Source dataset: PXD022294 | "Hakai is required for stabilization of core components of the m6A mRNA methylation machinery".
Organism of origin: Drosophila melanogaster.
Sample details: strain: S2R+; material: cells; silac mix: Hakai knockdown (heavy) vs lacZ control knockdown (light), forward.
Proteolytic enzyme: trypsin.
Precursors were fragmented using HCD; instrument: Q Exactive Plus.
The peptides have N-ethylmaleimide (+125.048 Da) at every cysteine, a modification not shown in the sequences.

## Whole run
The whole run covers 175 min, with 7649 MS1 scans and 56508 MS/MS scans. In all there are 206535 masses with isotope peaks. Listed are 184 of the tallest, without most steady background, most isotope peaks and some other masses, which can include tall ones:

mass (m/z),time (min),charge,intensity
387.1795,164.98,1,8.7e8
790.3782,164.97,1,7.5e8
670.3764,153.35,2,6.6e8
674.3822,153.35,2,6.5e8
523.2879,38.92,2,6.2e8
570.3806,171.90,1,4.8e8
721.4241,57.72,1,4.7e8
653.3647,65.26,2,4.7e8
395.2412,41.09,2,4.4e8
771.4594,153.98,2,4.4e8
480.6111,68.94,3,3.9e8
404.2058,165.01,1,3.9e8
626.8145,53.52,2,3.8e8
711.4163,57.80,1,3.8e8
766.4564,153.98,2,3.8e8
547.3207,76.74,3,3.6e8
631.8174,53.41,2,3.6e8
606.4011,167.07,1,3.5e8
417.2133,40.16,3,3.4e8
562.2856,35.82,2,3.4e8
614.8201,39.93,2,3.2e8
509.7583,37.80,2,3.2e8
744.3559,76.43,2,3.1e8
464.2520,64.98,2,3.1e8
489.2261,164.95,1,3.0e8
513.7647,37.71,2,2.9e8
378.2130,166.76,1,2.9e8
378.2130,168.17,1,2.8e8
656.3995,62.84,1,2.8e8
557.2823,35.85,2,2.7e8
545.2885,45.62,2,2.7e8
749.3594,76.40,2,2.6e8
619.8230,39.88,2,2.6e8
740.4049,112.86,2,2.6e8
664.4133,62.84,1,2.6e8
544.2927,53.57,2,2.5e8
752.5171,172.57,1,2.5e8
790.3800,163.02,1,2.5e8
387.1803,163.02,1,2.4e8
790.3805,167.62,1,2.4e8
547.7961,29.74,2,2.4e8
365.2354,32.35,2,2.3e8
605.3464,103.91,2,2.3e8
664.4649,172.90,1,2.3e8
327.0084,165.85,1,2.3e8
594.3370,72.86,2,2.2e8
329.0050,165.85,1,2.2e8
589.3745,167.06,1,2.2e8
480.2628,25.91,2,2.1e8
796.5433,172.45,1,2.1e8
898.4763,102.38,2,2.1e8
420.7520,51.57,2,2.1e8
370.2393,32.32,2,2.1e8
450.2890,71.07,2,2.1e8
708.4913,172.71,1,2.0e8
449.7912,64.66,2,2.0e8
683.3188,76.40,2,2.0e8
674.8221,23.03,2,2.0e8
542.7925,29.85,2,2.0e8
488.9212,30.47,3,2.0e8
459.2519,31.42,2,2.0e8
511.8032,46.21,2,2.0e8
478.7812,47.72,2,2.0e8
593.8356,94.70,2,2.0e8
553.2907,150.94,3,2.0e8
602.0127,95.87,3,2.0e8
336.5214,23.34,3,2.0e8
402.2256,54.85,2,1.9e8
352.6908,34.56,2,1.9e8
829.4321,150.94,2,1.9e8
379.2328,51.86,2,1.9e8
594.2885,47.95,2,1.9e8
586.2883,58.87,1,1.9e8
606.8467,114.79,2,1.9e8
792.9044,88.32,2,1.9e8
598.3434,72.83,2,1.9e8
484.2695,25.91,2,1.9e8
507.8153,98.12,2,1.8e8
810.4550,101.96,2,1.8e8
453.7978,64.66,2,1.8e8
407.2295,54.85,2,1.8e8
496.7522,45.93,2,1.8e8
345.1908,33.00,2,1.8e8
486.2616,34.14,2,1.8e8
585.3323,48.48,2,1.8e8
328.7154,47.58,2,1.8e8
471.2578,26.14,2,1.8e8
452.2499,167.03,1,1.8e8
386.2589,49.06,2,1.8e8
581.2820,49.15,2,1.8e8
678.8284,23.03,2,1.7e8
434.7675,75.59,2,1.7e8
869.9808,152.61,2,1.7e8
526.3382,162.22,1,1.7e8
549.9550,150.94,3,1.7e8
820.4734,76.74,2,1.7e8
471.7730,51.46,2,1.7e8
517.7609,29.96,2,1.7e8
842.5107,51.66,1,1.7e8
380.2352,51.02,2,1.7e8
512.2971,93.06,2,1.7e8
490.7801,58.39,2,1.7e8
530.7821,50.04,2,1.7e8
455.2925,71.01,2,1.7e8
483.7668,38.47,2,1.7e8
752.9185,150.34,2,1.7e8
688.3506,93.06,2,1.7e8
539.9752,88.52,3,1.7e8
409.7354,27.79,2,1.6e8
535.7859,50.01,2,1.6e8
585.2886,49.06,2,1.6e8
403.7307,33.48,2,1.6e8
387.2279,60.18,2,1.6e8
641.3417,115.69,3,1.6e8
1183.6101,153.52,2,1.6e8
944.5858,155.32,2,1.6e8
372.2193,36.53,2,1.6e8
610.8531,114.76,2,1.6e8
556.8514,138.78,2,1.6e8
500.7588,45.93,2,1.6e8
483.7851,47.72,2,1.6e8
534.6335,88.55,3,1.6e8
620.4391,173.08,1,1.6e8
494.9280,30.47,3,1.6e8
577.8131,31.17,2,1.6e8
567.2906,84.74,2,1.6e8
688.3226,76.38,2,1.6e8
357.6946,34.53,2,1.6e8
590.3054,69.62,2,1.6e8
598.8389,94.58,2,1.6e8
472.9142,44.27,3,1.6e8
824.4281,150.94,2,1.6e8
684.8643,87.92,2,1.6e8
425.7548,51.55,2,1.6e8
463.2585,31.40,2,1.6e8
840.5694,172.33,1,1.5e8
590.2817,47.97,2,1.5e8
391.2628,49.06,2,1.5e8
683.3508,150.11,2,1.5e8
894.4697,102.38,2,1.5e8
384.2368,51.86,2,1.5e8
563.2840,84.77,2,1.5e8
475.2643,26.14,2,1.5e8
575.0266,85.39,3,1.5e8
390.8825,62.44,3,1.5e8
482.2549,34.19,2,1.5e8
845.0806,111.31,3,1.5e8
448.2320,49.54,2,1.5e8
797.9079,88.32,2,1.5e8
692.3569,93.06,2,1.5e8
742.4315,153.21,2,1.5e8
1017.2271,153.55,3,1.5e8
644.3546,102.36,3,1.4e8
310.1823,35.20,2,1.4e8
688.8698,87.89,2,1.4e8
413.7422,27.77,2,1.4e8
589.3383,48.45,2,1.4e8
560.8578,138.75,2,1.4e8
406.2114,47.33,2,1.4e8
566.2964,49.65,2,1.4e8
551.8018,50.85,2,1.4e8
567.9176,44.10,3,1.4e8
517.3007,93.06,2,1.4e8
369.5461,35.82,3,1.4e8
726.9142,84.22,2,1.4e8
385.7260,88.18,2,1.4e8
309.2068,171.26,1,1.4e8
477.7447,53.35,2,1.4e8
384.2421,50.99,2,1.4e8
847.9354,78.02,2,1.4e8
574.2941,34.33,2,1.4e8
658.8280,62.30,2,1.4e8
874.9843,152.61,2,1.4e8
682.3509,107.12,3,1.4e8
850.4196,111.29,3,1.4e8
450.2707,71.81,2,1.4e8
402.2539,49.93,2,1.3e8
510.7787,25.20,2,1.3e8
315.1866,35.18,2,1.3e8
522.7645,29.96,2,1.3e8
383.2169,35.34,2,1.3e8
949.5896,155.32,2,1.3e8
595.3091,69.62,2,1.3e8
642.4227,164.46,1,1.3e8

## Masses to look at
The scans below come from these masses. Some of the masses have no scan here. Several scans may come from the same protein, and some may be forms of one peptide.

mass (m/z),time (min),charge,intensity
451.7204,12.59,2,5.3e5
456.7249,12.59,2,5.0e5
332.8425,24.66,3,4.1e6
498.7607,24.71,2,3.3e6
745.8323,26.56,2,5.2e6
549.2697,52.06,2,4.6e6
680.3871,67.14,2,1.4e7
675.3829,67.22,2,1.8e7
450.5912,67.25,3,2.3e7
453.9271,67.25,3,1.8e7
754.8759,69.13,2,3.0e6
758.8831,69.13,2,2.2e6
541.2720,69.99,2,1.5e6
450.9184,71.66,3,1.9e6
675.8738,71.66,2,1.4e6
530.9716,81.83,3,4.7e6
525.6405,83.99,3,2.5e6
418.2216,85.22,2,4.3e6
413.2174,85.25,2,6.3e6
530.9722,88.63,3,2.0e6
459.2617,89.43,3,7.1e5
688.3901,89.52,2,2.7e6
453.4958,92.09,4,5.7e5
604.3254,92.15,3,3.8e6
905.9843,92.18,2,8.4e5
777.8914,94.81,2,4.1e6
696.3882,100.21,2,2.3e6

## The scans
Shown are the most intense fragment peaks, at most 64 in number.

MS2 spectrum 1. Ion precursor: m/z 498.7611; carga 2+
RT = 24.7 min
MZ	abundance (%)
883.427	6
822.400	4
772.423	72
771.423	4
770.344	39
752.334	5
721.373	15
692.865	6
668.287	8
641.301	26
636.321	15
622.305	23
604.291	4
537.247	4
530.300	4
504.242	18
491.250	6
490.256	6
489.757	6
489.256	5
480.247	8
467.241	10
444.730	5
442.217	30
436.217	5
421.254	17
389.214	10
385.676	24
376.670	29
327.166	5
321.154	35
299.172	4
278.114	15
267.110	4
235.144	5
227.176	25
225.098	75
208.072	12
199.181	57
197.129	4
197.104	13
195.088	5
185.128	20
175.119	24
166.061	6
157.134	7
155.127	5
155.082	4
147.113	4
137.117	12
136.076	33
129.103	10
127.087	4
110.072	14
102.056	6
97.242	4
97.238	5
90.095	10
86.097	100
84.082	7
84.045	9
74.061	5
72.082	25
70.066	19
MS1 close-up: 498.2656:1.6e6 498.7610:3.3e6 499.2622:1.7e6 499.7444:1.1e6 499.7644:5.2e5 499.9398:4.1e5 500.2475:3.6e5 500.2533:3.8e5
Sequences that fit:
  LLEHDVDR [near certain, 99%]
Protein: UTP--glucose-1-phosphate uridylyltransferase (Ugp, Q9VSW2)
Annotated peaks:
mz,ion
72.082,Imm-V
84.045,Imm-E-H2O
86.097,Imm-L/I
102.056,Imm-E
110.072,Imm-H
175.119,y1
199.181,a2
227.176,b2
267.110,int EH
321.154,y5++
376.670,y6-H2O++
385.676,y6++
389.214,y3
442.217,y7++
489.757,parent-H2O++
490.256,parent-H2O++ isotope
504.242,y4
641.301,y5
752.334,y6-H2O
770.344,y6
822.400,b7
883.427,y7

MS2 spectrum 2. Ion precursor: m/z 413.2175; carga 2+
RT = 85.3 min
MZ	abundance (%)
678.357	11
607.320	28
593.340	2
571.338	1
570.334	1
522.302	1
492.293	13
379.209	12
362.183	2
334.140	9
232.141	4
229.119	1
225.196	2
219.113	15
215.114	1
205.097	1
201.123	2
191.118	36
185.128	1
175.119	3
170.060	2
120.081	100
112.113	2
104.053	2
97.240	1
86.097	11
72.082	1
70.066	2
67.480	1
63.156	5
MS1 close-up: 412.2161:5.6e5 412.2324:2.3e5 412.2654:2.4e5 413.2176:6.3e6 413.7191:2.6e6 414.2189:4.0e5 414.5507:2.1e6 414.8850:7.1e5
Sequences that fit:
  FADLFGR [near certain, 99%]
Protein: UTP--glucose-1-phosphate uridylyltransferase (Ugp, Q9VSW2)
Annotated peaks:
mz,ion
86.097,Imm-L/I
120.081,Imm-F
175.119,y1
191.118,a2
201.123,int DL-CO
205.097,int FG
215.114,y2-NH3
219.113,b2
229.119,int DL
232.141,y2
334.140,b3
362.183,y3-NH3
379.209,y3
492.293,y4
607.320,y5
678.357,y6

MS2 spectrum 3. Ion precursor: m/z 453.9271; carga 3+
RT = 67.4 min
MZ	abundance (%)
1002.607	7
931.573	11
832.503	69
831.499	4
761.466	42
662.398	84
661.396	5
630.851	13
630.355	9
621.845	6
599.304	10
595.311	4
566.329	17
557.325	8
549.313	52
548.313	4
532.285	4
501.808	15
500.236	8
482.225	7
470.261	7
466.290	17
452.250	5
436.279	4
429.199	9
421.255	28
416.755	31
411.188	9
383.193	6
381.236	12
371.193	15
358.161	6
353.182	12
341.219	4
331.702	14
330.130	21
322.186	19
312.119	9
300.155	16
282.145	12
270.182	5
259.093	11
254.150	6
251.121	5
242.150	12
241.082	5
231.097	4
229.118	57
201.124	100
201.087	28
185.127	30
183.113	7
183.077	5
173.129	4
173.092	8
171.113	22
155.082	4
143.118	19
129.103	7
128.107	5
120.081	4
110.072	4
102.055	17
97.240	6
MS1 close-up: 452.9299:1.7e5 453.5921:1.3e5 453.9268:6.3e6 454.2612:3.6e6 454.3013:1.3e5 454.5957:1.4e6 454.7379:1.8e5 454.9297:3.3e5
Sequences that fit:
  VEEAVAVLQVHR[Label:13C(6)15N(4)] [near certain, 99%]
Protein: Polyadenylate-binding protein (pAbp, P21187)
Annotated peaks:
mz,ion
102.055,Imm-E
110.072,Imm-H
143.118,int AV-CO
171.113,int AV
173.092,int EA-CO
183.077,int EA-H2O
185.127,y1
201.087,int EA
201.124,a2
229.118,b2
231.097,int EE-CO
241.082,int EE-H2O
242.150,int LQ
259.093,int EE
270.182,int VAV
282.145,int EAV-H2O
300.155,int EAV
312.119,int EEA-H2O
322.186,y2
330.130,int EEA
331.702,y5++
341.219,int VLQ
358.161,b3
371.193,int EAVA
381.236,y6++
411.188,b4-H2O
416.755,y7++
421.255,y3
429.199,b4
466.290,y8++
501.808,y9++
532.285,y4-NH3
549.313,y4
557.325,y10-H2O++
566.329,y10++
599.304,b6
621.845,y11-H2O++
630.851,y11++
662.398,y5
761.466,y6
832.503,y7
931.573,y8
1002.607,y9

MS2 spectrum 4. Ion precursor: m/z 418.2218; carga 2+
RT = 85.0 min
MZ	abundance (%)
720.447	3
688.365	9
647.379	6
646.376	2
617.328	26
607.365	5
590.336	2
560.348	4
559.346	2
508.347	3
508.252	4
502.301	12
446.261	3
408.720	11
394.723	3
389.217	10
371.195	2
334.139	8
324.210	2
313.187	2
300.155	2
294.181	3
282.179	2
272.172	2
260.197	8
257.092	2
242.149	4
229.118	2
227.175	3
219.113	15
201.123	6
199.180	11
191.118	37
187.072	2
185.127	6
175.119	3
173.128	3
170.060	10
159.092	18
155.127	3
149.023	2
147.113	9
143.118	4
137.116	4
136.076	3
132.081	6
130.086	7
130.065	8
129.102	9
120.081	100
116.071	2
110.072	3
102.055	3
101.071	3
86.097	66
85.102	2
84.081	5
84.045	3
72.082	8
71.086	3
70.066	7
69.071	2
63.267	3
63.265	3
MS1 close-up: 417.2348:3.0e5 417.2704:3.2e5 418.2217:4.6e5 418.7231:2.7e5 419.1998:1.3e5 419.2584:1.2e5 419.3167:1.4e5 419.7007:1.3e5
Compared with scan 2, this peptide measures about 10.01 Da heavier. Shared peaks include that scan's b2 and b3. Moved by the same mass: scan 2's y1 to 185.127, y2 to 242.149, y3 to 389.217, y4 to 502.301, y5 to 617.328.
Sequences that fit:
  FADLFGR[Label:13C(6)15N(4)] [near certain, 99%]
Protein: UTP--glucose-1-phosphate uridylyltransferase (Ugp, Q9VSW2)
Annotated peaks:
mz,ion
86.097,Imm-L/I
120.081,Imm-F
185.127,y1
187.072,int AD
191.118,a2
201.123,int DL-CO
219.113,b2
229.118,int DL
242.149,y2
300.155,int ADL
334.139,b3
389.217,y3
502.301,y4
617.328,y5
688.365,y6

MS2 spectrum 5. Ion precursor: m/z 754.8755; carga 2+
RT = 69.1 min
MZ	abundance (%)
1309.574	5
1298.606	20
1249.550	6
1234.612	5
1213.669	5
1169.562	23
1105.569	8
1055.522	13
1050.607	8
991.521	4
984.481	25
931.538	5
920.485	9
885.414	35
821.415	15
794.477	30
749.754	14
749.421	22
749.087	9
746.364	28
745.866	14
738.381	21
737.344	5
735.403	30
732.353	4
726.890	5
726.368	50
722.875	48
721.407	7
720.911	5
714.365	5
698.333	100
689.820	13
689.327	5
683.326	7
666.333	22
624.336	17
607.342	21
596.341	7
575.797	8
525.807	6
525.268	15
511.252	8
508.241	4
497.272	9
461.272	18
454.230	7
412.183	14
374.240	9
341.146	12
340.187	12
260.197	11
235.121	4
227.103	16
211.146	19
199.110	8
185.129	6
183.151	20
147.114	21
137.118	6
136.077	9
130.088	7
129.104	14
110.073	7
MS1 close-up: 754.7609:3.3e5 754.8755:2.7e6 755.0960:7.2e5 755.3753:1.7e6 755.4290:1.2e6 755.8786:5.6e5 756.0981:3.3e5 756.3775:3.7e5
Sequences that fit:
  LPENAVM[Oxidation]NYSNLK [near certain, 99%]
Protein: UTP--glucose-1-phosphate uridylyltransferase (Ugp, Q9VSW2)
Annotated peaks:
mz,ion
129.104,y1-H2O
130.088,y1-NH3
136.077,Imm-Y
147.114,y1
183.151,a2
199.110,int PE-CO
211.146,b2
227.103,int PE
260.197,y2
340.187,b3
341.146,int PEN
374.240,y3
412.183,int PENA
454.230,b4
461.272,y4
497.272,a5
508.241,b5-NH3
511.252,int PENAV
525.268,b5
596.341,a6
624.336,b6
666.333,y12-CH4SO++
689.327,y12-H2O++
689.820,y12-NH3++
698.333,y12++
722.875,parent-CH4SO++
738.381,y6
745.866,parent-H2O++
746.364,parent-NH3++
821.415,y7-CH4SO
885.414,b8
920.485,y8-CH4SO
984.481,y8
991.521,y9-CH4SO
1055.522,y9
1105.569,y10-CH4SO
1169.562,y10
1234.612,y11-CH4SO
1249.550,b11
1298.606,y11

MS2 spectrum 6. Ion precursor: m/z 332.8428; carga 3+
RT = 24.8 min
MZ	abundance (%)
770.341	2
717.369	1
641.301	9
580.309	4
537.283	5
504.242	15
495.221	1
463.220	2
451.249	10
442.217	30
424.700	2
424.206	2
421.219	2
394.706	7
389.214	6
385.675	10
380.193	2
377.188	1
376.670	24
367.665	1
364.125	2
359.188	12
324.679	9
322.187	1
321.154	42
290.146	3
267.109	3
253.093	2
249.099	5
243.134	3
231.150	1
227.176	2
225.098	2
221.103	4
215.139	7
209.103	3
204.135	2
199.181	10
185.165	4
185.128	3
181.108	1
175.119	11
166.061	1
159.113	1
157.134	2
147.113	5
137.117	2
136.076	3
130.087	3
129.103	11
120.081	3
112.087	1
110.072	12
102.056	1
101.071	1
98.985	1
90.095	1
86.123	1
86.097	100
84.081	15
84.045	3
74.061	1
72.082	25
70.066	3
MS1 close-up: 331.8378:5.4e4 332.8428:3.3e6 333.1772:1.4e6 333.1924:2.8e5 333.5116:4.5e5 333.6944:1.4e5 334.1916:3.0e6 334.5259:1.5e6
The same neutral mass as scan 1, at another charge and at about the same time. The peaks in common include scan 1's y1, y3, y4, y5, y5++, y6, y6++ and y7++.
Sequences that fit:
  LLEHDVDR [near certain, 99%]
Protein: UTP--glucose-1-phosphate uridylyltransferase (Ugp, Q9VSW2)
Annotated peaks:
mz,ion
72.082,Imm-V
84.045,Imm-E-H2O
86.097,Imm-L/I
102.056,Imm-E
110.072,Imm-H
112.087,Imm-R-NH3
175.119,y1
199.181,a2
215.139,int LE-CO
225.098,int HD-CO
227.176,b2
243.134,int LE
249.099,int EH-H2O
253.093,int HD
267.109,int EH
290.146,y2
321.154,y5++
376.670,y6-H2O++
380.193,int LEH
385.675,y6++
389.214,y3
442.217,y7++
495.221,int LEHD
504.242,y4
641.301,y5
770.341,y6

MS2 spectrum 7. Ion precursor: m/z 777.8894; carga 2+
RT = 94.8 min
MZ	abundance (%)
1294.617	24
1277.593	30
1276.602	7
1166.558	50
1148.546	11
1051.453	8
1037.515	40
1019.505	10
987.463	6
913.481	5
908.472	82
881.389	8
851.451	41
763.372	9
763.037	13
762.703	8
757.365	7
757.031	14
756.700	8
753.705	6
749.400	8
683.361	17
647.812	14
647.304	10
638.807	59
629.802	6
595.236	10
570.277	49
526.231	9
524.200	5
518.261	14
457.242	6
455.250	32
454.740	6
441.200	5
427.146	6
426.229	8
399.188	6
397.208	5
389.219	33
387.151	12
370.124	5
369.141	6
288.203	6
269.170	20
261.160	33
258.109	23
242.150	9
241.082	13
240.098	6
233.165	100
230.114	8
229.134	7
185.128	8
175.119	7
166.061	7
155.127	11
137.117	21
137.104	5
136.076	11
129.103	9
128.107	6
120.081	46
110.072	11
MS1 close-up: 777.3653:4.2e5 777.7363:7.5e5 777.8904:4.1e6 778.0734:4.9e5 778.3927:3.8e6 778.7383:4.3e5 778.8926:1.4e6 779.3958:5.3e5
Sequences that fit:
  FIQEEGPALDWNK[Label:13C(6)15N(2)] [near certain, 99%]
Protein: UTP--glucose-1-phosphate uridylyltransferase (Ugp, Q9VSW2)
Annotated peaks:
mz,ion
120.081,Imm-F
137.117,y1-H2O
155.127,y1
185.128,int AL
230.114,int QE-CO
233.165,a2
240.098,int QE-H2O
242.150,int IQ
258.109,int QE
261.160,b2
269.170,y2
369.141,int QEE-H2O
387.151,int QEE
389.219,b3
397.208,int PALD
426.229,y7++
454.740,y8++
455.250,y3
518.261,b4
570.277,y4
638.807,y11-H2O++
647.304,b5
647.812,y11++
683.361,y5
851.451,y7
908.472,y8
1019.505,y9-H2O
1037.515,y9
1148.546,y10-H2O
1166.558,y10
1276.602,y11-H2O
1277.593,y11-NH3
1294.617,y11

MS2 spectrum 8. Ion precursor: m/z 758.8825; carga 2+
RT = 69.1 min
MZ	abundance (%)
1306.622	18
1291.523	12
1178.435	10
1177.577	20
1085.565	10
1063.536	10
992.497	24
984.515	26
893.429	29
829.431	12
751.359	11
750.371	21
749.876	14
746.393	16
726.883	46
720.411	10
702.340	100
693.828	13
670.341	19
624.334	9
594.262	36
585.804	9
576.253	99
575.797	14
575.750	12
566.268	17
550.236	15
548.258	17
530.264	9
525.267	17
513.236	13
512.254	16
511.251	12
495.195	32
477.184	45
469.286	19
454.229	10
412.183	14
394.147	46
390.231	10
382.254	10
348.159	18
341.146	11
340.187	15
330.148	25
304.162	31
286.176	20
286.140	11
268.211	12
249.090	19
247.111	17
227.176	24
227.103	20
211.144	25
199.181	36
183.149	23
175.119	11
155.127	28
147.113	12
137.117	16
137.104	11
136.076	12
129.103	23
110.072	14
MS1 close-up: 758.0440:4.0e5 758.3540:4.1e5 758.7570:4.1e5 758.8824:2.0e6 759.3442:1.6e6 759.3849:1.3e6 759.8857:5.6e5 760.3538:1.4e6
Compared with scan 5, this peptide measures about 8.01 Da heavier. Recurring here: that scan's b2, b3, b4, b5 and b6. Moved by the same mass: scan 5's y1 to 155.127, y2 to 268.211, y3 to 382.254, y4 to 469.286, y6 to 746.393.
Sequences that fit:
  LPENAVM[Oxidation]NYSNLK[Label:13C(6)15N(2)] [near certain, 99%]
Protein: UTP--glucose-1-phosphate uridylyltransferase (Ugp, Q9VSW2)
Annotated peaks:
mz,ion
136.076,Imm-Y
137.117,y1-H2O
155.127,y1
183.149,a2
211.144,b2
268.211,y2
340.187,b3
341.146,int PEN
382.254,y3
412.183,int PENA
454.229,b4
469.286,y4
511.251,int PENAV
525.267,b5
624.334,b6
670.341,y12-CH4SO++
693.828,y12-NH3++
702.340,y12++
726.883,parent-CH4SO++
746.393,y6
749.876,parent-H2O++
750.371,parent-NH3++
829.431,y7-CH4SO
893.429,y7
992.497,y8
1063.536,y9
1177.577,y10
1306.622,y11

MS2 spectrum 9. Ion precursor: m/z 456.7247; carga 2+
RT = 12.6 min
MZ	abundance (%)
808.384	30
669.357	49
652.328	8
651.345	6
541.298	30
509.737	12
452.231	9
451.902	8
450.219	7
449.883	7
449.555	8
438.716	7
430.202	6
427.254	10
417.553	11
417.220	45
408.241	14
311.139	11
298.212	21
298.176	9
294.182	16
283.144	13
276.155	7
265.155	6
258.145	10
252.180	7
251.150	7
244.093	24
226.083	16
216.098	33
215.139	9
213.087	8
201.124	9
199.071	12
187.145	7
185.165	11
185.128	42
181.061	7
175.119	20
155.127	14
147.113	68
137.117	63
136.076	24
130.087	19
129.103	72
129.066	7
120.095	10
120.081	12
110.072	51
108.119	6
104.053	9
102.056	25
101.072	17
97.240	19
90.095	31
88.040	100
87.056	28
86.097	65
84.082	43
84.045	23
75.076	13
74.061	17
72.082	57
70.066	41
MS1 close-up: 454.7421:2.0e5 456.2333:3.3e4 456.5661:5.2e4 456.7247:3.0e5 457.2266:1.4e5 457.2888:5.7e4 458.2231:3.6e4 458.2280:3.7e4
Sequences that fit:
  NEQNEIR[Label:13C(6)15N(4)] [near certain, 99%]
Protein: UTP--glucose-1-phosphate uridylyltransferase (Ugp, Q9VSW2)
Annotated peaks:
mz,ion
84.045,Imm-E-H2O
86.097,Imm-L/I
87.056,a1
101.072,Imm-Q
102.056,Imm-E
185.128,y1
216.098,a2
226.083,b2-H2O
244.093,b2
298.212,y2
427.254,y3
541.298,y4
651.345,y5-H2O
652.328,y5-NH3
669.357,y5

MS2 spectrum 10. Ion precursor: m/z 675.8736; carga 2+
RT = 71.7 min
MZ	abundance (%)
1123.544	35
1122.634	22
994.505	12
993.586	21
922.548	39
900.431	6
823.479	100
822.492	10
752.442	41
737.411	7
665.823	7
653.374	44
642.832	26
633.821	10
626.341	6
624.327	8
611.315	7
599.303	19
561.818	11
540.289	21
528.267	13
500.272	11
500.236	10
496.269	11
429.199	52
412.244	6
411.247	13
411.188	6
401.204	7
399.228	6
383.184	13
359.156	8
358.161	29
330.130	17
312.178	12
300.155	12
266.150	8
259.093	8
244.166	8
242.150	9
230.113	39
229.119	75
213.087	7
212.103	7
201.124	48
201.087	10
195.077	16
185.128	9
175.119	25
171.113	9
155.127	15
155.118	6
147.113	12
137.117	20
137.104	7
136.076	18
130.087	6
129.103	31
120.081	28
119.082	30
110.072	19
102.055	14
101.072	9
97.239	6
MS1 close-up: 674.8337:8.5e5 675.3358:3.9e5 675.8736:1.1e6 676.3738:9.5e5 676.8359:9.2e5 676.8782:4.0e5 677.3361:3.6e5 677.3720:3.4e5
Against scan 3, this peptide measures about 9.03 Da lighter. Recurring here: scan 3's b2, b3, b4 and b6. Moved by the same mass, divided by the ion's charge: scan 3's y4 to 540.289, y5 to 653.374, y6 to 752.442, y7 to 823.479, y7++ to 412.244.
Sequences that fit:
  VEEAVAVLQ[Deamidated]VHR [near certain, 99%]
Protein: Polyadenylate-binding protein (pAbp, P21187)
Annotated peaks:
mz,ion
102.055,Imm-E
110.072,Imm-H
171.113,int AV
175.119,y1
201.087,int EA
201.124,a2
229.119,b2
242.150,int AVA
259.093,int EE
300.155,int EAV
312.178,y2
330.130,int EEA
358.161,b3
401.204,a4
411.188,b4-H2O
411.247,y3
412.244,y7++
429.199,b4
500.272,a5
528.267,b5
540.289,y4
561.818,y10++
599.303,b6
626.341,y11++
653.374,y5
752.442,y6
823.479,y7
922.548,y8
993.586,y9
1122.634,y10

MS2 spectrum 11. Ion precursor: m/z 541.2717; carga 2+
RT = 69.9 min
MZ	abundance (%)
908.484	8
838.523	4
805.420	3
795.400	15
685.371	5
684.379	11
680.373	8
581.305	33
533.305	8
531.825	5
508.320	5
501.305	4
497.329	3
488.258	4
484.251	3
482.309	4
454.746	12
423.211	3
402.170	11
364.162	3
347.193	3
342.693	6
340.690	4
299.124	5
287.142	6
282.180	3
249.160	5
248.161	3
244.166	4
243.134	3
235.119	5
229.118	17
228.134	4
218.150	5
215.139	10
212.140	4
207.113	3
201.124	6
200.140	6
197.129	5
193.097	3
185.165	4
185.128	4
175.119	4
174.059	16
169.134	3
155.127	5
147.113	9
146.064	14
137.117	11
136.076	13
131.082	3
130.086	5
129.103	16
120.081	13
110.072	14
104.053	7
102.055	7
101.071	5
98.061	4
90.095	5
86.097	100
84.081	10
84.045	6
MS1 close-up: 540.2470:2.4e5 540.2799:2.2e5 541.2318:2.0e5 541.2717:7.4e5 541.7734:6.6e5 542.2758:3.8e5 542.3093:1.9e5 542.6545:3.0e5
Sequences that fit:
  [Acetyl]-MLDVPHEAK [near certain, 99%]
Protein: UTP--glucose-1-phosphate uridylyltransferase (Ugp, Q9VSW2)
Annotated peaks:
mz,ion
84.045,Imm-E-H2O
84.081,Imm-K-NH3
86.097,Imm-L/I
102.055,Imm-E
104.053,Imm-M
110.072,Imm-H
129.103,y1-H2O
130.086,y1-NH3
146.064,a1
147.113,y1
169.134,int VP-CO
174.059,b1
197.129,int VP
200.140,y2-H2O
201.124,y2-NH3
218.150,y2
229.118,int LD
235.119,int PH
287.142,b2
340.690,y6++
347.193,y3
364.162,int PHE
402.170,b3
454.746,y8++
484.251,y4
581.305,y5
680.373,y6
795.400,y7
908.484,y8

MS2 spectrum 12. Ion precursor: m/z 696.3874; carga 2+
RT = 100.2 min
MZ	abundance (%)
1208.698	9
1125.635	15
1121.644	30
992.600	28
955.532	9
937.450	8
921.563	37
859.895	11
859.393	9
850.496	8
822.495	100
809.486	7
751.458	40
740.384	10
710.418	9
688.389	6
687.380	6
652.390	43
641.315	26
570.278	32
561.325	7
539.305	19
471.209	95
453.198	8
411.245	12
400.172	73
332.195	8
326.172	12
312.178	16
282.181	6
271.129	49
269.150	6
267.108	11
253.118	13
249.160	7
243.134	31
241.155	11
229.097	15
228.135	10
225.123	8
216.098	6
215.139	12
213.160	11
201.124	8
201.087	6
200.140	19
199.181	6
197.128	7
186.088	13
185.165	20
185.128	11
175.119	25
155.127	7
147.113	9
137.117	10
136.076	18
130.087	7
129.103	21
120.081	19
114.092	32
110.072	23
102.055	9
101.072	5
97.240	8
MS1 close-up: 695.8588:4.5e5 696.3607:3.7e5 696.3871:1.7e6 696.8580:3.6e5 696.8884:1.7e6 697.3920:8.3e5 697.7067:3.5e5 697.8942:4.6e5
Against scan 10, the neutral mass is about 41.03 Da heavier. Shared peaks include that scan's y1, y2 and y3.
Sequences that fit:
  [Acetyl]-VEEAVAVLQVHR [very likely, 85%]
Protein: Polyadenylate-binding protein (pAbp, P21187)
Annotated peaks:
mz,ion
101.072,Imm-Q
102.055,Imm-E
110.072,Imm-H
114.092,a1
175.119,y1
185.165,int VL-CO
200.140,int QV-CO
201.087,int EA
213.160,int VL
228.135,int QV
243.134,a2
253.118,b2-H2O
271.129,b2
312.178,y2
400.172,b3
411.245,y3
453.198,b4-H2O
471.209,b4
539.305,y4
561.325,y10++
570.278,b5
641.315,b6
652.390,y5
687.380,parent-H2O++
740.384,b7
751.458,y6
822.495,y7
921.563,y8
992.600,y9
1121.644,y10

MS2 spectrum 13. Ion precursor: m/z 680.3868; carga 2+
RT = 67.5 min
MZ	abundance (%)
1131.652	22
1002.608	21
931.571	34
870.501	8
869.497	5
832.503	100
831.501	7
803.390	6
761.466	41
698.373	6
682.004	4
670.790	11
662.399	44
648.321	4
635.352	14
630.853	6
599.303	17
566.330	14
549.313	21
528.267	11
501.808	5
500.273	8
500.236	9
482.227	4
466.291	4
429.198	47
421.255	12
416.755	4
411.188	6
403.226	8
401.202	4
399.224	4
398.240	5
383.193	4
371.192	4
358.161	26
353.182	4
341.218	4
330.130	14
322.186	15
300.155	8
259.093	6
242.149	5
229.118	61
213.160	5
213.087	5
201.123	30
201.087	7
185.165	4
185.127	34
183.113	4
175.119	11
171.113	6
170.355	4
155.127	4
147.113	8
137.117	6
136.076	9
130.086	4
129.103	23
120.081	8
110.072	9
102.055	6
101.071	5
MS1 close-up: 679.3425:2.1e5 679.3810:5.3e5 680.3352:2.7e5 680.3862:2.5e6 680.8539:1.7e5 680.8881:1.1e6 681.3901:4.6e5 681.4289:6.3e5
The same neutral mass as scan 3, in a different charge state and at about the same time. Shared peaks include scan 3's y7, y7++, y8, y8++, y9, y9++, y10++ and y11++.
Sequences that fit:
  VEEAVAVLQVHR[Label:13C(6)15N(4)] [near certain, 99%]
Protein: Polyadenylate-binding protein (pAbp, P21187)
Annotated peaks:
mz,ion
101.071,Imm-Q
102.055,Imm-E
110.072,Imm-H
171.113,int AV
185.127,y1
185.165,int VL-CO
201.087,int EA
201.123,a2
213.160,int VL
229.118,b2
242.149,int LQ
259.093,int EE
300.155,int EAV
322.186,y2
330.130,int EEA
341.218,int VLQ
358.161,b3
371.192,int EAVA
401.202,a4
411.188,b4-H2O
416.755,y7++
421.255,y3
429.198,b4
466.291,y8++
500.273,a5
501.808,y9++
528.267,b5
549.313,y4
566.330,y10++
599.303,b6
630.853,y11++
662.399,y5
698.373,b7
761.466,y6
832.503,y7
931.571,y8
1002.608,y9
1131.652,y10

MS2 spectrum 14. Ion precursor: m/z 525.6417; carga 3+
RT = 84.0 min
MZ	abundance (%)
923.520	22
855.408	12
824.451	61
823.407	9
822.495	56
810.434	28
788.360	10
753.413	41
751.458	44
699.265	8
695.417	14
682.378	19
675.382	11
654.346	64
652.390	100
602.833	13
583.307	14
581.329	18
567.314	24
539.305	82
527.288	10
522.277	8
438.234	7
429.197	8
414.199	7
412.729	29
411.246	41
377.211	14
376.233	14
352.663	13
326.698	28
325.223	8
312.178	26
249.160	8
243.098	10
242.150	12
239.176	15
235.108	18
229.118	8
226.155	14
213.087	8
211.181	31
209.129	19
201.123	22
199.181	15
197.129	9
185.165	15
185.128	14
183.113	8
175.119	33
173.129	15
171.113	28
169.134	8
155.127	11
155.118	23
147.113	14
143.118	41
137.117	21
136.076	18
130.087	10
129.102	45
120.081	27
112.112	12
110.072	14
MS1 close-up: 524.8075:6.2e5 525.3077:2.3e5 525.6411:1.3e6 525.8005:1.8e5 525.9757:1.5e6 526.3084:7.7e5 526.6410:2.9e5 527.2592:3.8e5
Relative to scan 12, this peptide measures about 183.14 Da heavier. The peaks in common include scan 12's y1, y2, y3, y4, y5, y6 and y7. Moved by the same mass: that scan's b3 to 583.307 (b5 here), b4 to 654.346 (b6 here), b5 to 753.413 (b7 here), b6 to 824.451 (b8 here), b7 to 923.520 (b9 here).
Sequences that fit:
  [Delta:H(2)C(2)]-AKVEEAVAVLQVHR [likely, 70%]
Protein: Polyadenylate-binding protein (pAbp, P21187), if the peptide is right
Annotated peaks:
mz,ion
110.072,Imm-H
143.118,int AV-CO
171.113,int AV
175.119,y1
201.123,int VE-CO
209.129,b2-NH3
226.155,b2
229.118,int VE
242.150,int LQ
312.178,y2
325.223,b3
326.698,y5++
376.233,y6++
377.211,b7++
411.246,y3
412.729,b8++
429.197,int VEEA
522.277,y4-NH3
539.305,y4
583.307,b5
652.390,y5
654.346,b6
675.382,y12++
751.458,y6
753.413,b7
822.495,y7
824.451,b8
923.520,b9

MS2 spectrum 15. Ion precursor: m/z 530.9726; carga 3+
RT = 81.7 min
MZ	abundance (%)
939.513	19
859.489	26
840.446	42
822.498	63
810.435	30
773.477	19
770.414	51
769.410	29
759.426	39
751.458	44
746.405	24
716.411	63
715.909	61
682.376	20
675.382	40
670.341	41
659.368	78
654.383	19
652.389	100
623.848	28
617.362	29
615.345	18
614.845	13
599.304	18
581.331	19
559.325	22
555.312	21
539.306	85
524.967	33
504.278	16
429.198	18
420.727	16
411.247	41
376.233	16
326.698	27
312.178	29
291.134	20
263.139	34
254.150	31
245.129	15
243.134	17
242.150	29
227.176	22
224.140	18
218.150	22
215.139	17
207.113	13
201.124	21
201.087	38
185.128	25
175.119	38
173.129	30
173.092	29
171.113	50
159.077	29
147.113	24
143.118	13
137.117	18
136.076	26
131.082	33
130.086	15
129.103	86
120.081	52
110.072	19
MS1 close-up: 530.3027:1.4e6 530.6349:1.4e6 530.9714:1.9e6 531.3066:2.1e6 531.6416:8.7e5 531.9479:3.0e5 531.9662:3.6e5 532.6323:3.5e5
Against scan 12, this peptide measures about 199.14 Da heavier. Recurring here: that scan's y1, y2, y3, y4, y5, y6 and y7. Shifted by that mass: that scan's b3 to 599.304 (b5 here), b4 to 670.341 (b6 here), b5 to 769.410 (b7 here), b6 to 840.446 (b8 here), b7 to 939.513 (b9 here).
Sequences that fit:
  [Acetyl]-AKVEEAVAVLQVHR [likely, 70%]
Protein: Polyadenylate-binding protein (pAbp, P21187), if the peptide is right
Annotated peaks:
mz,ion
110.072,Imm-H
171.113,b3++
175.119,y1
224.140,b2-H2O
242.150,b2
312.178,y2
326.698,y5++
376.233,y6++
411.247,y3
420.727,b8++
429.198,int VEEA
524.967,parent-H2O+++
539.306,y4
599.304,b5
652.389,y5
670.341,b6
675.382,y12++
751.458,y6
769.410,b7
822.498,y7
840.446,b8
939.513,b9

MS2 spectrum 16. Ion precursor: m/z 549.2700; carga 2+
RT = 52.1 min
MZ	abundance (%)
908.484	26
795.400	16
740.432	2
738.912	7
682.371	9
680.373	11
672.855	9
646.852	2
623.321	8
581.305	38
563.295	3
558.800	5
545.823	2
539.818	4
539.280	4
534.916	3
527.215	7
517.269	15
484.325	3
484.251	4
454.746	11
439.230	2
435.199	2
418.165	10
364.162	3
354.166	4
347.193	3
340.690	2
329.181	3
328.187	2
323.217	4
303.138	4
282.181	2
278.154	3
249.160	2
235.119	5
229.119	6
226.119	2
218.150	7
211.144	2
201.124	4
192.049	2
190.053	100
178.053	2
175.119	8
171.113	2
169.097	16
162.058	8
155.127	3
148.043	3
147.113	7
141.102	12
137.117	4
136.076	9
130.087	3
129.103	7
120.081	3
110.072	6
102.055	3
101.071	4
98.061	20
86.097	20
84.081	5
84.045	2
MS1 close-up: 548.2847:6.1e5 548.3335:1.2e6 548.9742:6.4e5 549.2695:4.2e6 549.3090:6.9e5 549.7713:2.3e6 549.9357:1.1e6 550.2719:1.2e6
Relative to scan 11, the neutral mass is about 16.00 Da heavier. The peaks in common include scan 11's y3, y4, y5, y6, y6++, y7, y8 and y8++. Moved by the same mass: scan 11's b1 to 190.053, b2 to 303.138, b3 to 418.165.
Sequences that fit:
  [Acetyl]-M[Oxidation]LDVPHEAK [near certain, 99%]
Protein: UTP--glucose-1-phosphate uridylyltransferase (Ugp, Q9VSW2)
Annotated peaks:
mz,ion
84.045,Imm-E-H2O
84.081,Imm-K-NH3
86.097,Imm-L/I
102.055,Imm-E
110.072,Imm-H
129.103,y1-H2O
130.087,y1-NH3
147.113,y1
162.058,a1
190.053,b1
201.124,y2-NH3
218.150,y2
229.119,int LD
235.119,int PH
303.138,b2
328.187,int LDV
329.181,y3-H2O
340.690,y6++
347.193,y3
354.166,b3-CH4SO
364.162,int PHE
418.165,b3
435.199,int PHEA
454.746,y8++
484.251,y4
517.269,parent-CH4SO++
563.295,y5-H2O
581.305,y5
680.373,y6
795.400,y7
908.484,y8

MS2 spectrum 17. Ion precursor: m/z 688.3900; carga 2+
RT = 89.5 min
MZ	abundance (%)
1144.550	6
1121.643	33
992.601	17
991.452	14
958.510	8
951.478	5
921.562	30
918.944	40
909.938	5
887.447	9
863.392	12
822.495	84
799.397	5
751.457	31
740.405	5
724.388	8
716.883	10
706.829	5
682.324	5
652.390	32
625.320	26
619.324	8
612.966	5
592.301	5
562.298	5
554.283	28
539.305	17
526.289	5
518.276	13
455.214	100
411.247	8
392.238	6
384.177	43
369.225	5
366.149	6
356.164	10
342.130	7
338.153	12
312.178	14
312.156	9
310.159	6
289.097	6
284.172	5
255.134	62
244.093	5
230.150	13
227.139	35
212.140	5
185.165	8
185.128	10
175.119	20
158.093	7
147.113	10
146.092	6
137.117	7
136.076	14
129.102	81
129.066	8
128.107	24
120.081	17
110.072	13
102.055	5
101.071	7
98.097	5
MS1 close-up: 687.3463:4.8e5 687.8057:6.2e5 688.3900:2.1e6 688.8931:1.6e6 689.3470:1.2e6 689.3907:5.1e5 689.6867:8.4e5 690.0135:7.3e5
Against scan 12, the neutral mass is about 15.99 Da lighter. The peaks in common include scan 12's y3, y4, y5, y6, y7, y8, y9 and y10. Moved by the same mass: that scan's b2 to 255.134, b3 to 384.177, b4 to 455.214, b5 to 554.283, b6 to 625.320.
Sequences that fit:
  [Delta:H(2)C(2)]-VEEAVAVLQVHR [very likely, 90%]
Protein: Polyadenylate-binding protein (pAbp, P21187)
Annotated peaks:
mz,ion
98.097,a1
101.071,Imm-Q
102.055,Imm-E
110.072,Imm-H
158.093,y1-NH3
175.119,y1
227.139,a2
255.134,b2
312.178,y2
384.177,b3
411.247,y3
455.214,b4
526.289,a5
539.305,y4
554.283,b5
625.320,b6
652.390,y5
724.388,b7
751.457,y6
822.495,y7
921.562,y8
992.601,y9
1121.643,y10

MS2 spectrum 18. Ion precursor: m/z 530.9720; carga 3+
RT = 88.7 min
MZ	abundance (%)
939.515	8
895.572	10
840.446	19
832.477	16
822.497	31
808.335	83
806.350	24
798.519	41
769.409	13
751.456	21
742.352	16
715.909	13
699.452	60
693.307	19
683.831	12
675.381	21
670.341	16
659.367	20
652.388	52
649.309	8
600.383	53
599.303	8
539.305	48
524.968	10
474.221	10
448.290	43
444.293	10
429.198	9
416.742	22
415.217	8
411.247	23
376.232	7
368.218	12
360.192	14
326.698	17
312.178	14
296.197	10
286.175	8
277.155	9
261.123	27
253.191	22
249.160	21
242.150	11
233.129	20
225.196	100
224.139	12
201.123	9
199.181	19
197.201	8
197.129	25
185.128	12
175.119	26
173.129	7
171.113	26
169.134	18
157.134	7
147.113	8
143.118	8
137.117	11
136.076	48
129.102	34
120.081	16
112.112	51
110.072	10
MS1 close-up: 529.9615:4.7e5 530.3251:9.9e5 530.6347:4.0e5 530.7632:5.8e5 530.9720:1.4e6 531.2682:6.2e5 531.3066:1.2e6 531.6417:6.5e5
Against scan 12, the neutral mass is about 199.13 Da heavier. Recurring here: scan 12's y1, y2, y3, y4, y5, y6 and y7. Moved by the same mass: scan 12's b3 to 599.303 (b5 here), b4 to 670.341 (b6 here), b5 to 769.409 (b7 here), b6 to 840.446 (b8 here), b7 to 939.515 (b9 here).
Sequences that fit:
  [Acetyl]-AKVEEAVAVLQVHR [likely, 75%]
Protein: Polyadenylate-binding protein (pAbp, P21187), if the peptide is right
Annotated peaks:
mz,ion
110.072,Imm-H
171.113,b3++
175.119,y1
224.139,b2-H2O
242.150,b2
312.178,y2
326.698,y5++
376.232,y6++
411.247,y3
429.198,int VEEA
524.968,parent-H2O+++
539.305,y4
599.303,b5
652.388,y5
670.341,b6
675.381,y12++
751.456,y6
769.409,b7
822.497,y7
840.446,b8
939.515,b9

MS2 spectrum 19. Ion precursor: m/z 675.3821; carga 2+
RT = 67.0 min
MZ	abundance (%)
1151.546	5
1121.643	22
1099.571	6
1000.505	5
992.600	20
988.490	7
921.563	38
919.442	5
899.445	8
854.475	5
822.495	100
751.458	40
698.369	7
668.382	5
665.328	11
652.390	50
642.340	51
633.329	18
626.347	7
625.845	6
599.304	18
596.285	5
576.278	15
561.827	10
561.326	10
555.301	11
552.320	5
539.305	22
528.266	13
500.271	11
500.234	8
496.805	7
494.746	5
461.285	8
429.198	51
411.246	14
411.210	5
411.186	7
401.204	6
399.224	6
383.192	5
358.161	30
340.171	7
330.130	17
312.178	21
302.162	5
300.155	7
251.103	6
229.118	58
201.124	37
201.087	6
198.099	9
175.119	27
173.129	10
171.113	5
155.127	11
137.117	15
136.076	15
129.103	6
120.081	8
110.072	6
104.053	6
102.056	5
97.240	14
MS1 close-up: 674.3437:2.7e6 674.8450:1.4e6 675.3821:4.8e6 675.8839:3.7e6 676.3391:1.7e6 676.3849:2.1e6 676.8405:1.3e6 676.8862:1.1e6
Compared with scan 10, this peptide measures about 0.98 Da lighter. The peaks in common include scan 10's b2, b3, b4, b5, b6, y1, y2 and y3. Shifted by that mass: that scan's y4 to 539.305, y5 to 652.390, y6 to 751.458, y7 to 822.495, y8 to 921.563.
Sequences that fit:
  VEEAVAVLQVHR [near certain, 99%]
Protein: Polyadenylate-binding protein (pAbp, P21187)
Annotated peaks:
mz,ion
102.056,Imm-E
110.072,Imm-H
171.113,int AV
175.119,y1
201.087,int EA
201.124,a2
229.118,b2
300.155,int EAV
312.178,y2
330.130,int EEA
358.161,b3
401.204,a4
411.186,b4-H2O
411.246,y3
429.198,b4
461.285,y8++
496.805,y9++
500.271,a5
528.266,b5
539.305,y4
552.320,y10-H2O++
561.326,y10++
561.827,y10++ isotope
599.304,b6
625.845,y11++
626.347,y11++ isotope
652.390,y5
698.369,b7
751.458,y6
822.495,y7
921.563,y8
992.600,y9
1121.643,y10

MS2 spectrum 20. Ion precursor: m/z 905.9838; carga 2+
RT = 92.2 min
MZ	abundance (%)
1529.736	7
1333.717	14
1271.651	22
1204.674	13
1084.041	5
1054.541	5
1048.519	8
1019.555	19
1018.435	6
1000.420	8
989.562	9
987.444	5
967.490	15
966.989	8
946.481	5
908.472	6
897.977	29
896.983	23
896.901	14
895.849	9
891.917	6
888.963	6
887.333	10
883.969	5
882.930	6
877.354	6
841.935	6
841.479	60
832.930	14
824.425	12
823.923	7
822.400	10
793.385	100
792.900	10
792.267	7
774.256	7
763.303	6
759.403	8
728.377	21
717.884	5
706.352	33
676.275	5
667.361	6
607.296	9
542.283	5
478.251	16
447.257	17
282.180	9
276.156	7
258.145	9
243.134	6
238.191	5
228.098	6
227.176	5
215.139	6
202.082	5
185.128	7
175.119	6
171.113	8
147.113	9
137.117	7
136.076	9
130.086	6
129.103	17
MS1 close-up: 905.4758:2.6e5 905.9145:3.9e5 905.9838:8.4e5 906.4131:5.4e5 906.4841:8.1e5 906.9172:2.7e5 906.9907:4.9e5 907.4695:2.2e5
Relative to scan 1, the neutral mass is about 814.45 Da heavier. The peaks in common include that scan's b2 and b7. Shifted by that mass, divided by the ion's charge: that scan's y1 to 989.562 (y8 here), y5++ to 728.377 (y12++ here), y6++ to 792.900 (y13++ here).
Sequences that fit:
  LLEHDVDRLLETTEK [near certain, 99%]
Protein: UTP--glucose-1-phosphate uridylyltransferase (Ugp, Q9VSW2)
Annotated peaks:
mz,ion
129.103,y1-H2O
130.086,y1-NH3
147.113,y1
227.176,b2
258.145,y2-H2O
276.156,y2
478.251,y4
607.296,y5
667.361,b11++
717.884,b12++
728.377,y12++
759.403,b13-H2O++
792.900,y13++
822.400,b7
823.923,b14-H2O++
824.425,b14-H2O++ isotope
832.930,b14++
896.983,parent-H2O++
989.562,y8
1204.674,b10
1333.717,b11

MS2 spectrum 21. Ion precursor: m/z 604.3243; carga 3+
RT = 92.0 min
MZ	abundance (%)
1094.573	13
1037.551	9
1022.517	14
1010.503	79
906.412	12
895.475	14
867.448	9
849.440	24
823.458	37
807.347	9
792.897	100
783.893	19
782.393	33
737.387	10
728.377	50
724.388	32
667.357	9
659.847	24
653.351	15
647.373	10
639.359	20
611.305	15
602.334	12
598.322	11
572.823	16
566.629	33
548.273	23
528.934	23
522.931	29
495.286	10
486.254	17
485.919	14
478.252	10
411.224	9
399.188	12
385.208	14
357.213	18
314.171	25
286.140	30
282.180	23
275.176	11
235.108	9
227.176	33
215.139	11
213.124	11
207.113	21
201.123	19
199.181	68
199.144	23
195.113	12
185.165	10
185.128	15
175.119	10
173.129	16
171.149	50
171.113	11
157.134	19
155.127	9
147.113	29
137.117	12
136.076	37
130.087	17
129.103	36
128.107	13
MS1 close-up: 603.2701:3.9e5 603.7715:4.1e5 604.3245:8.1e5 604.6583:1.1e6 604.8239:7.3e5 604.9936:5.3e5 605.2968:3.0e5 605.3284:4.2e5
Same neutral mass as scan 20, in a different charge state and at about the same time. Shared peaks include scan 20's b2, b11++, y1, y4, y12++ and y13++.
Sequences that fit:
  LLEHDVDRLLETTEK [near certain, 99%]
Protein: UTP--glucose-1-phosphate uridylyltransferase (Ugp, Q9VSW2)
Annotated peaks:
mz,ion
129.103,y1-H2O
130.087,y1-NH3
147.113,y1
199.181,a2
227.176,b2
478.252,y4
485.919,y12+++
486.254,y12+++ isotope
495.286,y8++
528.934,y13+++
566.629,y14+++
598.322,parent-H2O+++
602.334,y10++
659.847,y11++
667.357,b11++
728.377,y12++
783.893,y13-H2O++
792.897,y13++
849.440,y14++

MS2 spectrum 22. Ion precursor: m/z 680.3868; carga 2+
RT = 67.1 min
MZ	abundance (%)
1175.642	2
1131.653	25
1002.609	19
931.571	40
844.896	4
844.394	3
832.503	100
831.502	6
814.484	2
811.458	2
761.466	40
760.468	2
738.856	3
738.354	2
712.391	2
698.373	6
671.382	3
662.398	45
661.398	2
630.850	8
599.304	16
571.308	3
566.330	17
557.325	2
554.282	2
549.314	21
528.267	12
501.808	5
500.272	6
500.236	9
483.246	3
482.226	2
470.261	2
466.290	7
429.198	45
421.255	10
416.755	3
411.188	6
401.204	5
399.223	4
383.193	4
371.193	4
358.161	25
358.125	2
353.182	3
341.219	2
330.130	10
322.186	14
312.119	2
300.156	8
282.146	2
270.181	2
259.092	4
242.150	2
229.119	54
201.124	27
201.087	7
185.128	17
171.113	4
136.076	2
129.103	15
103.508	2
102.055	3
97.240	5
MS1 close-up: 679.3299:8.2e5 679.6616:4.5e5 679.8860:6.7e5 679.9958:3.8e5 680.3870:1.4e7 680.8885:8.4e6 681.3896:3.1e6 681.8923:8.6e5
The same precursor as scan 13 and at about the same time. Shared peaks include scan 13's y7++, y8, y8++, y9, y9++, y10, y10++ and y11++.
Sequences that fit:
  VEEAVAVLQVHR[Label:13C(6)15N(4)] [near certain, 99%]
Protein: Polyadenylate-binding protein (pAbp, P21187)
Annotated peaks:
mz,ion
102.055,Imm-E
171.113,int AV
185.128,y1
201.087,int EA
201.124,a2
229.119,b2
242.150,int LQ
259.092,int EE
270.181,int VAV
282.146,int EAV-H2O
300.156,int EAV
312.119,int EEA-H2O
322.186,y2
330.130,int EEA
341.219,int VLQ
358.161,b3
371.193,int EAVA
401.204,a4
411.188,b4-H2O
416.755,y7++
421.255,y3
429.198,b4
466.290,y8++
500.272,a5
501.808,y9++
528.267,b5
549.314,y4
557.325,y10-H2O++
566.330,y10++
571.308,a6
599.304,b6
630.850,y11++
662.398,y5
671.382,parent-H2O++
698.373,b7
761.466,y6
811.458,b8
832.503,y7
931.571,y8
1002.609,y9
1131.653,y10
1175.642,b11

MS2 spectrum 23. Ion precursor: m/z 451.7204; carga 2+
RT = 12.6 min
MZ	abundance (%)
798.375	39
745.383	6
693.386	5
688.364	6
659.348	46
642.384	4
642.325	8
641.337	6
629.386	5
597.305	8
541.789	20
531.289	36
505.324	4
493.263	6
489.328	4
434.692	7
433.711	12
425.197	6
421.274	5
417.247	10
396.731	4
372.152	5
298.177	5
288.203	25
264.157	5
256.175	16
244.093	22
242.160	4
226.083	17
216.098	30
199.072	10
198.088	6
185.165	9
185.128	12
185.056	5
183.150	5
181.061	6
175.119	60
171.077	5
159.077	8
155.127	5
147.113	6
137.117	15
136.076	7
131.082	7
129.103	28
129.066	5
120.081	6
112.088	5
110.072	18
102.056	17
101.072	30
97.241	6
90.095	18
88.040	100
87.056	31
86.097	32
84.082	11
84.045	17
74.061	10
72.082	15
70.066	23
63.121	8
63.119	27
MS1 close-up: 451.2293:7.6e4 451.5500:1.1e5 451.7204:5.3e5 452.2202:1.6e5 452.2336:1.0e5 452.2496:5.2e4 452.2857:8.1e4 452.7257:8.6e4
Against scan 9, the neutral mass is about 10.01 Da lighter. Recurring here: that scan's b2. Moved by the same mass: scan 9's y1 to 175.119, y2 to 288.203, y3 to 417.247, y4 to 531.289, y5 to 659.348.
Sequences that fit:
  NEQNEIR [near certain, 99%]
Protein: UTP--glucose-1-phosphate uridylyltransferase (Ugp, Q9VSW2)
Annotated peaks:
mz,ion
84.045,Imm-E-H2O
86.097,Imm-L/I
87.056,a1
101.072,Imm-Q
102.056,Imm-E
112.088,Imm-R-NH3
175.119,y1
216.098,a2
226.083,b2-H2O
244.093,b2
288.203,y2
372.152,b3
417.247,y3
531.289,y4
641.337,y5-H2O
642.325,y5-NH3
659.348,y5

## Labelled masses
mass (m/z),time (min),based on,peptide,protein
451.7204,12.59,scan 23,NEQNEIR,Ugp
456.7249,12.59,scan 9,NEQNEIR[Label:13C(6)15N(4)],Ugp
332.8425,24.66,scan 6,LLEHDVDR,Ugp
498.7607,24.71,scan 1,LLEHDVDR,Ugp
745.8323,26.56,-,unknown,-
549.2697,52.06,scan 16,[Acetyl]-M[Oxidation]LDVPHEAK,Ugp
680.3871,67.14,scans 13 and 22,VEEAVAVLQVHR[Label:13C(6)15N(4)],pAbp
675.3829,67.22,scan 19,VEEAVAVLQVHR,pAbp
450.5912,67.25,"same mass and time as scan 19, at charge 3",VEEAVAVLQVHR,pAbp
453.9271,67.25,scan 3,VEEAVAVLQVHR[Label:13C(6)15N(4)],pAbp
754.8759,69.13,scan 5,LPENAVM[Oxidation]NYSNLK,Ugp
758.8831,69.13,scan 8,LPENAVM[Oxidation]NYSNLK[Label:13C(6)15N(2)],Ugp
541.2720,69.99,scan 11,[Acetyl]-MLDVPHEAK,Ugp
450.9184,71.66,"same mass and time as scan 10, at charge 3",VEEAVAVLQ[Deamidated]VHR,pAbp
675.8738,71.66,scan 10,VEEAVAVLQ[Deamidated]VHR,pAbp
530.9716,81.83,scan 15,[Acetyl]-AKVEEAVAVLQVHR (uncertain),"pAbp, if the peptide is right"
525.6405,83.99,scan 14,[Delta:H(2)C(2)]-AKVEEAVAVLQVHR (uncertain),"pAbp, if the peptide is right"
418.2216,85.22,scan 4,FADLFGR[Label:13C(6)15N(4)],Ugp
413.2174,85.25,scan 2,FADLFGR,Ugp
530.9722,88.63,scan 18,[Acetyl]-AKVEEAVAVLQVHR (uncertain),"pAbp, if the peptide is right"
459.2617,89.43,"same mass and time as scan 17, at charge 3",[Delta:H(2)C(2)]-VEEAVAVLQVHR,pAbp
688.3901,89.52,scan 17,[Delta:H(2)C(2)]-VEEAVAVLQVHR,pAbp
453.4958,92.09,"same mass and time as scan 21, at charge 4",LLEHDVDRLLETTEK,Ugp
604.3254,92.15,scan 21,LLEHDVDRLLETTEK,Ugp
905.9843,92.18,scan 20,LLEHDVDRLLETTEK,Ugp
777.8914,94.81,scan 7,FIQEEGPALDWNK[Label:13C(6)15N(2)],Ugp
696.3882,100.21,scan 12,[Acetyl]-VEEAVAVLQVHR,pAbp

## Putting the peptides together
- Scans 1, 2, 4, 5, 6, 7, 8, 9, 11, 16, 20, 21 and 23: 7 peptides of UTP--glucose-1-phosphate uridylyltransferase (Ugp, Q9VSW2). These scans cover residues 1-9, 34-48, 61-80, 84-96 and 100-106 of its 513 residues.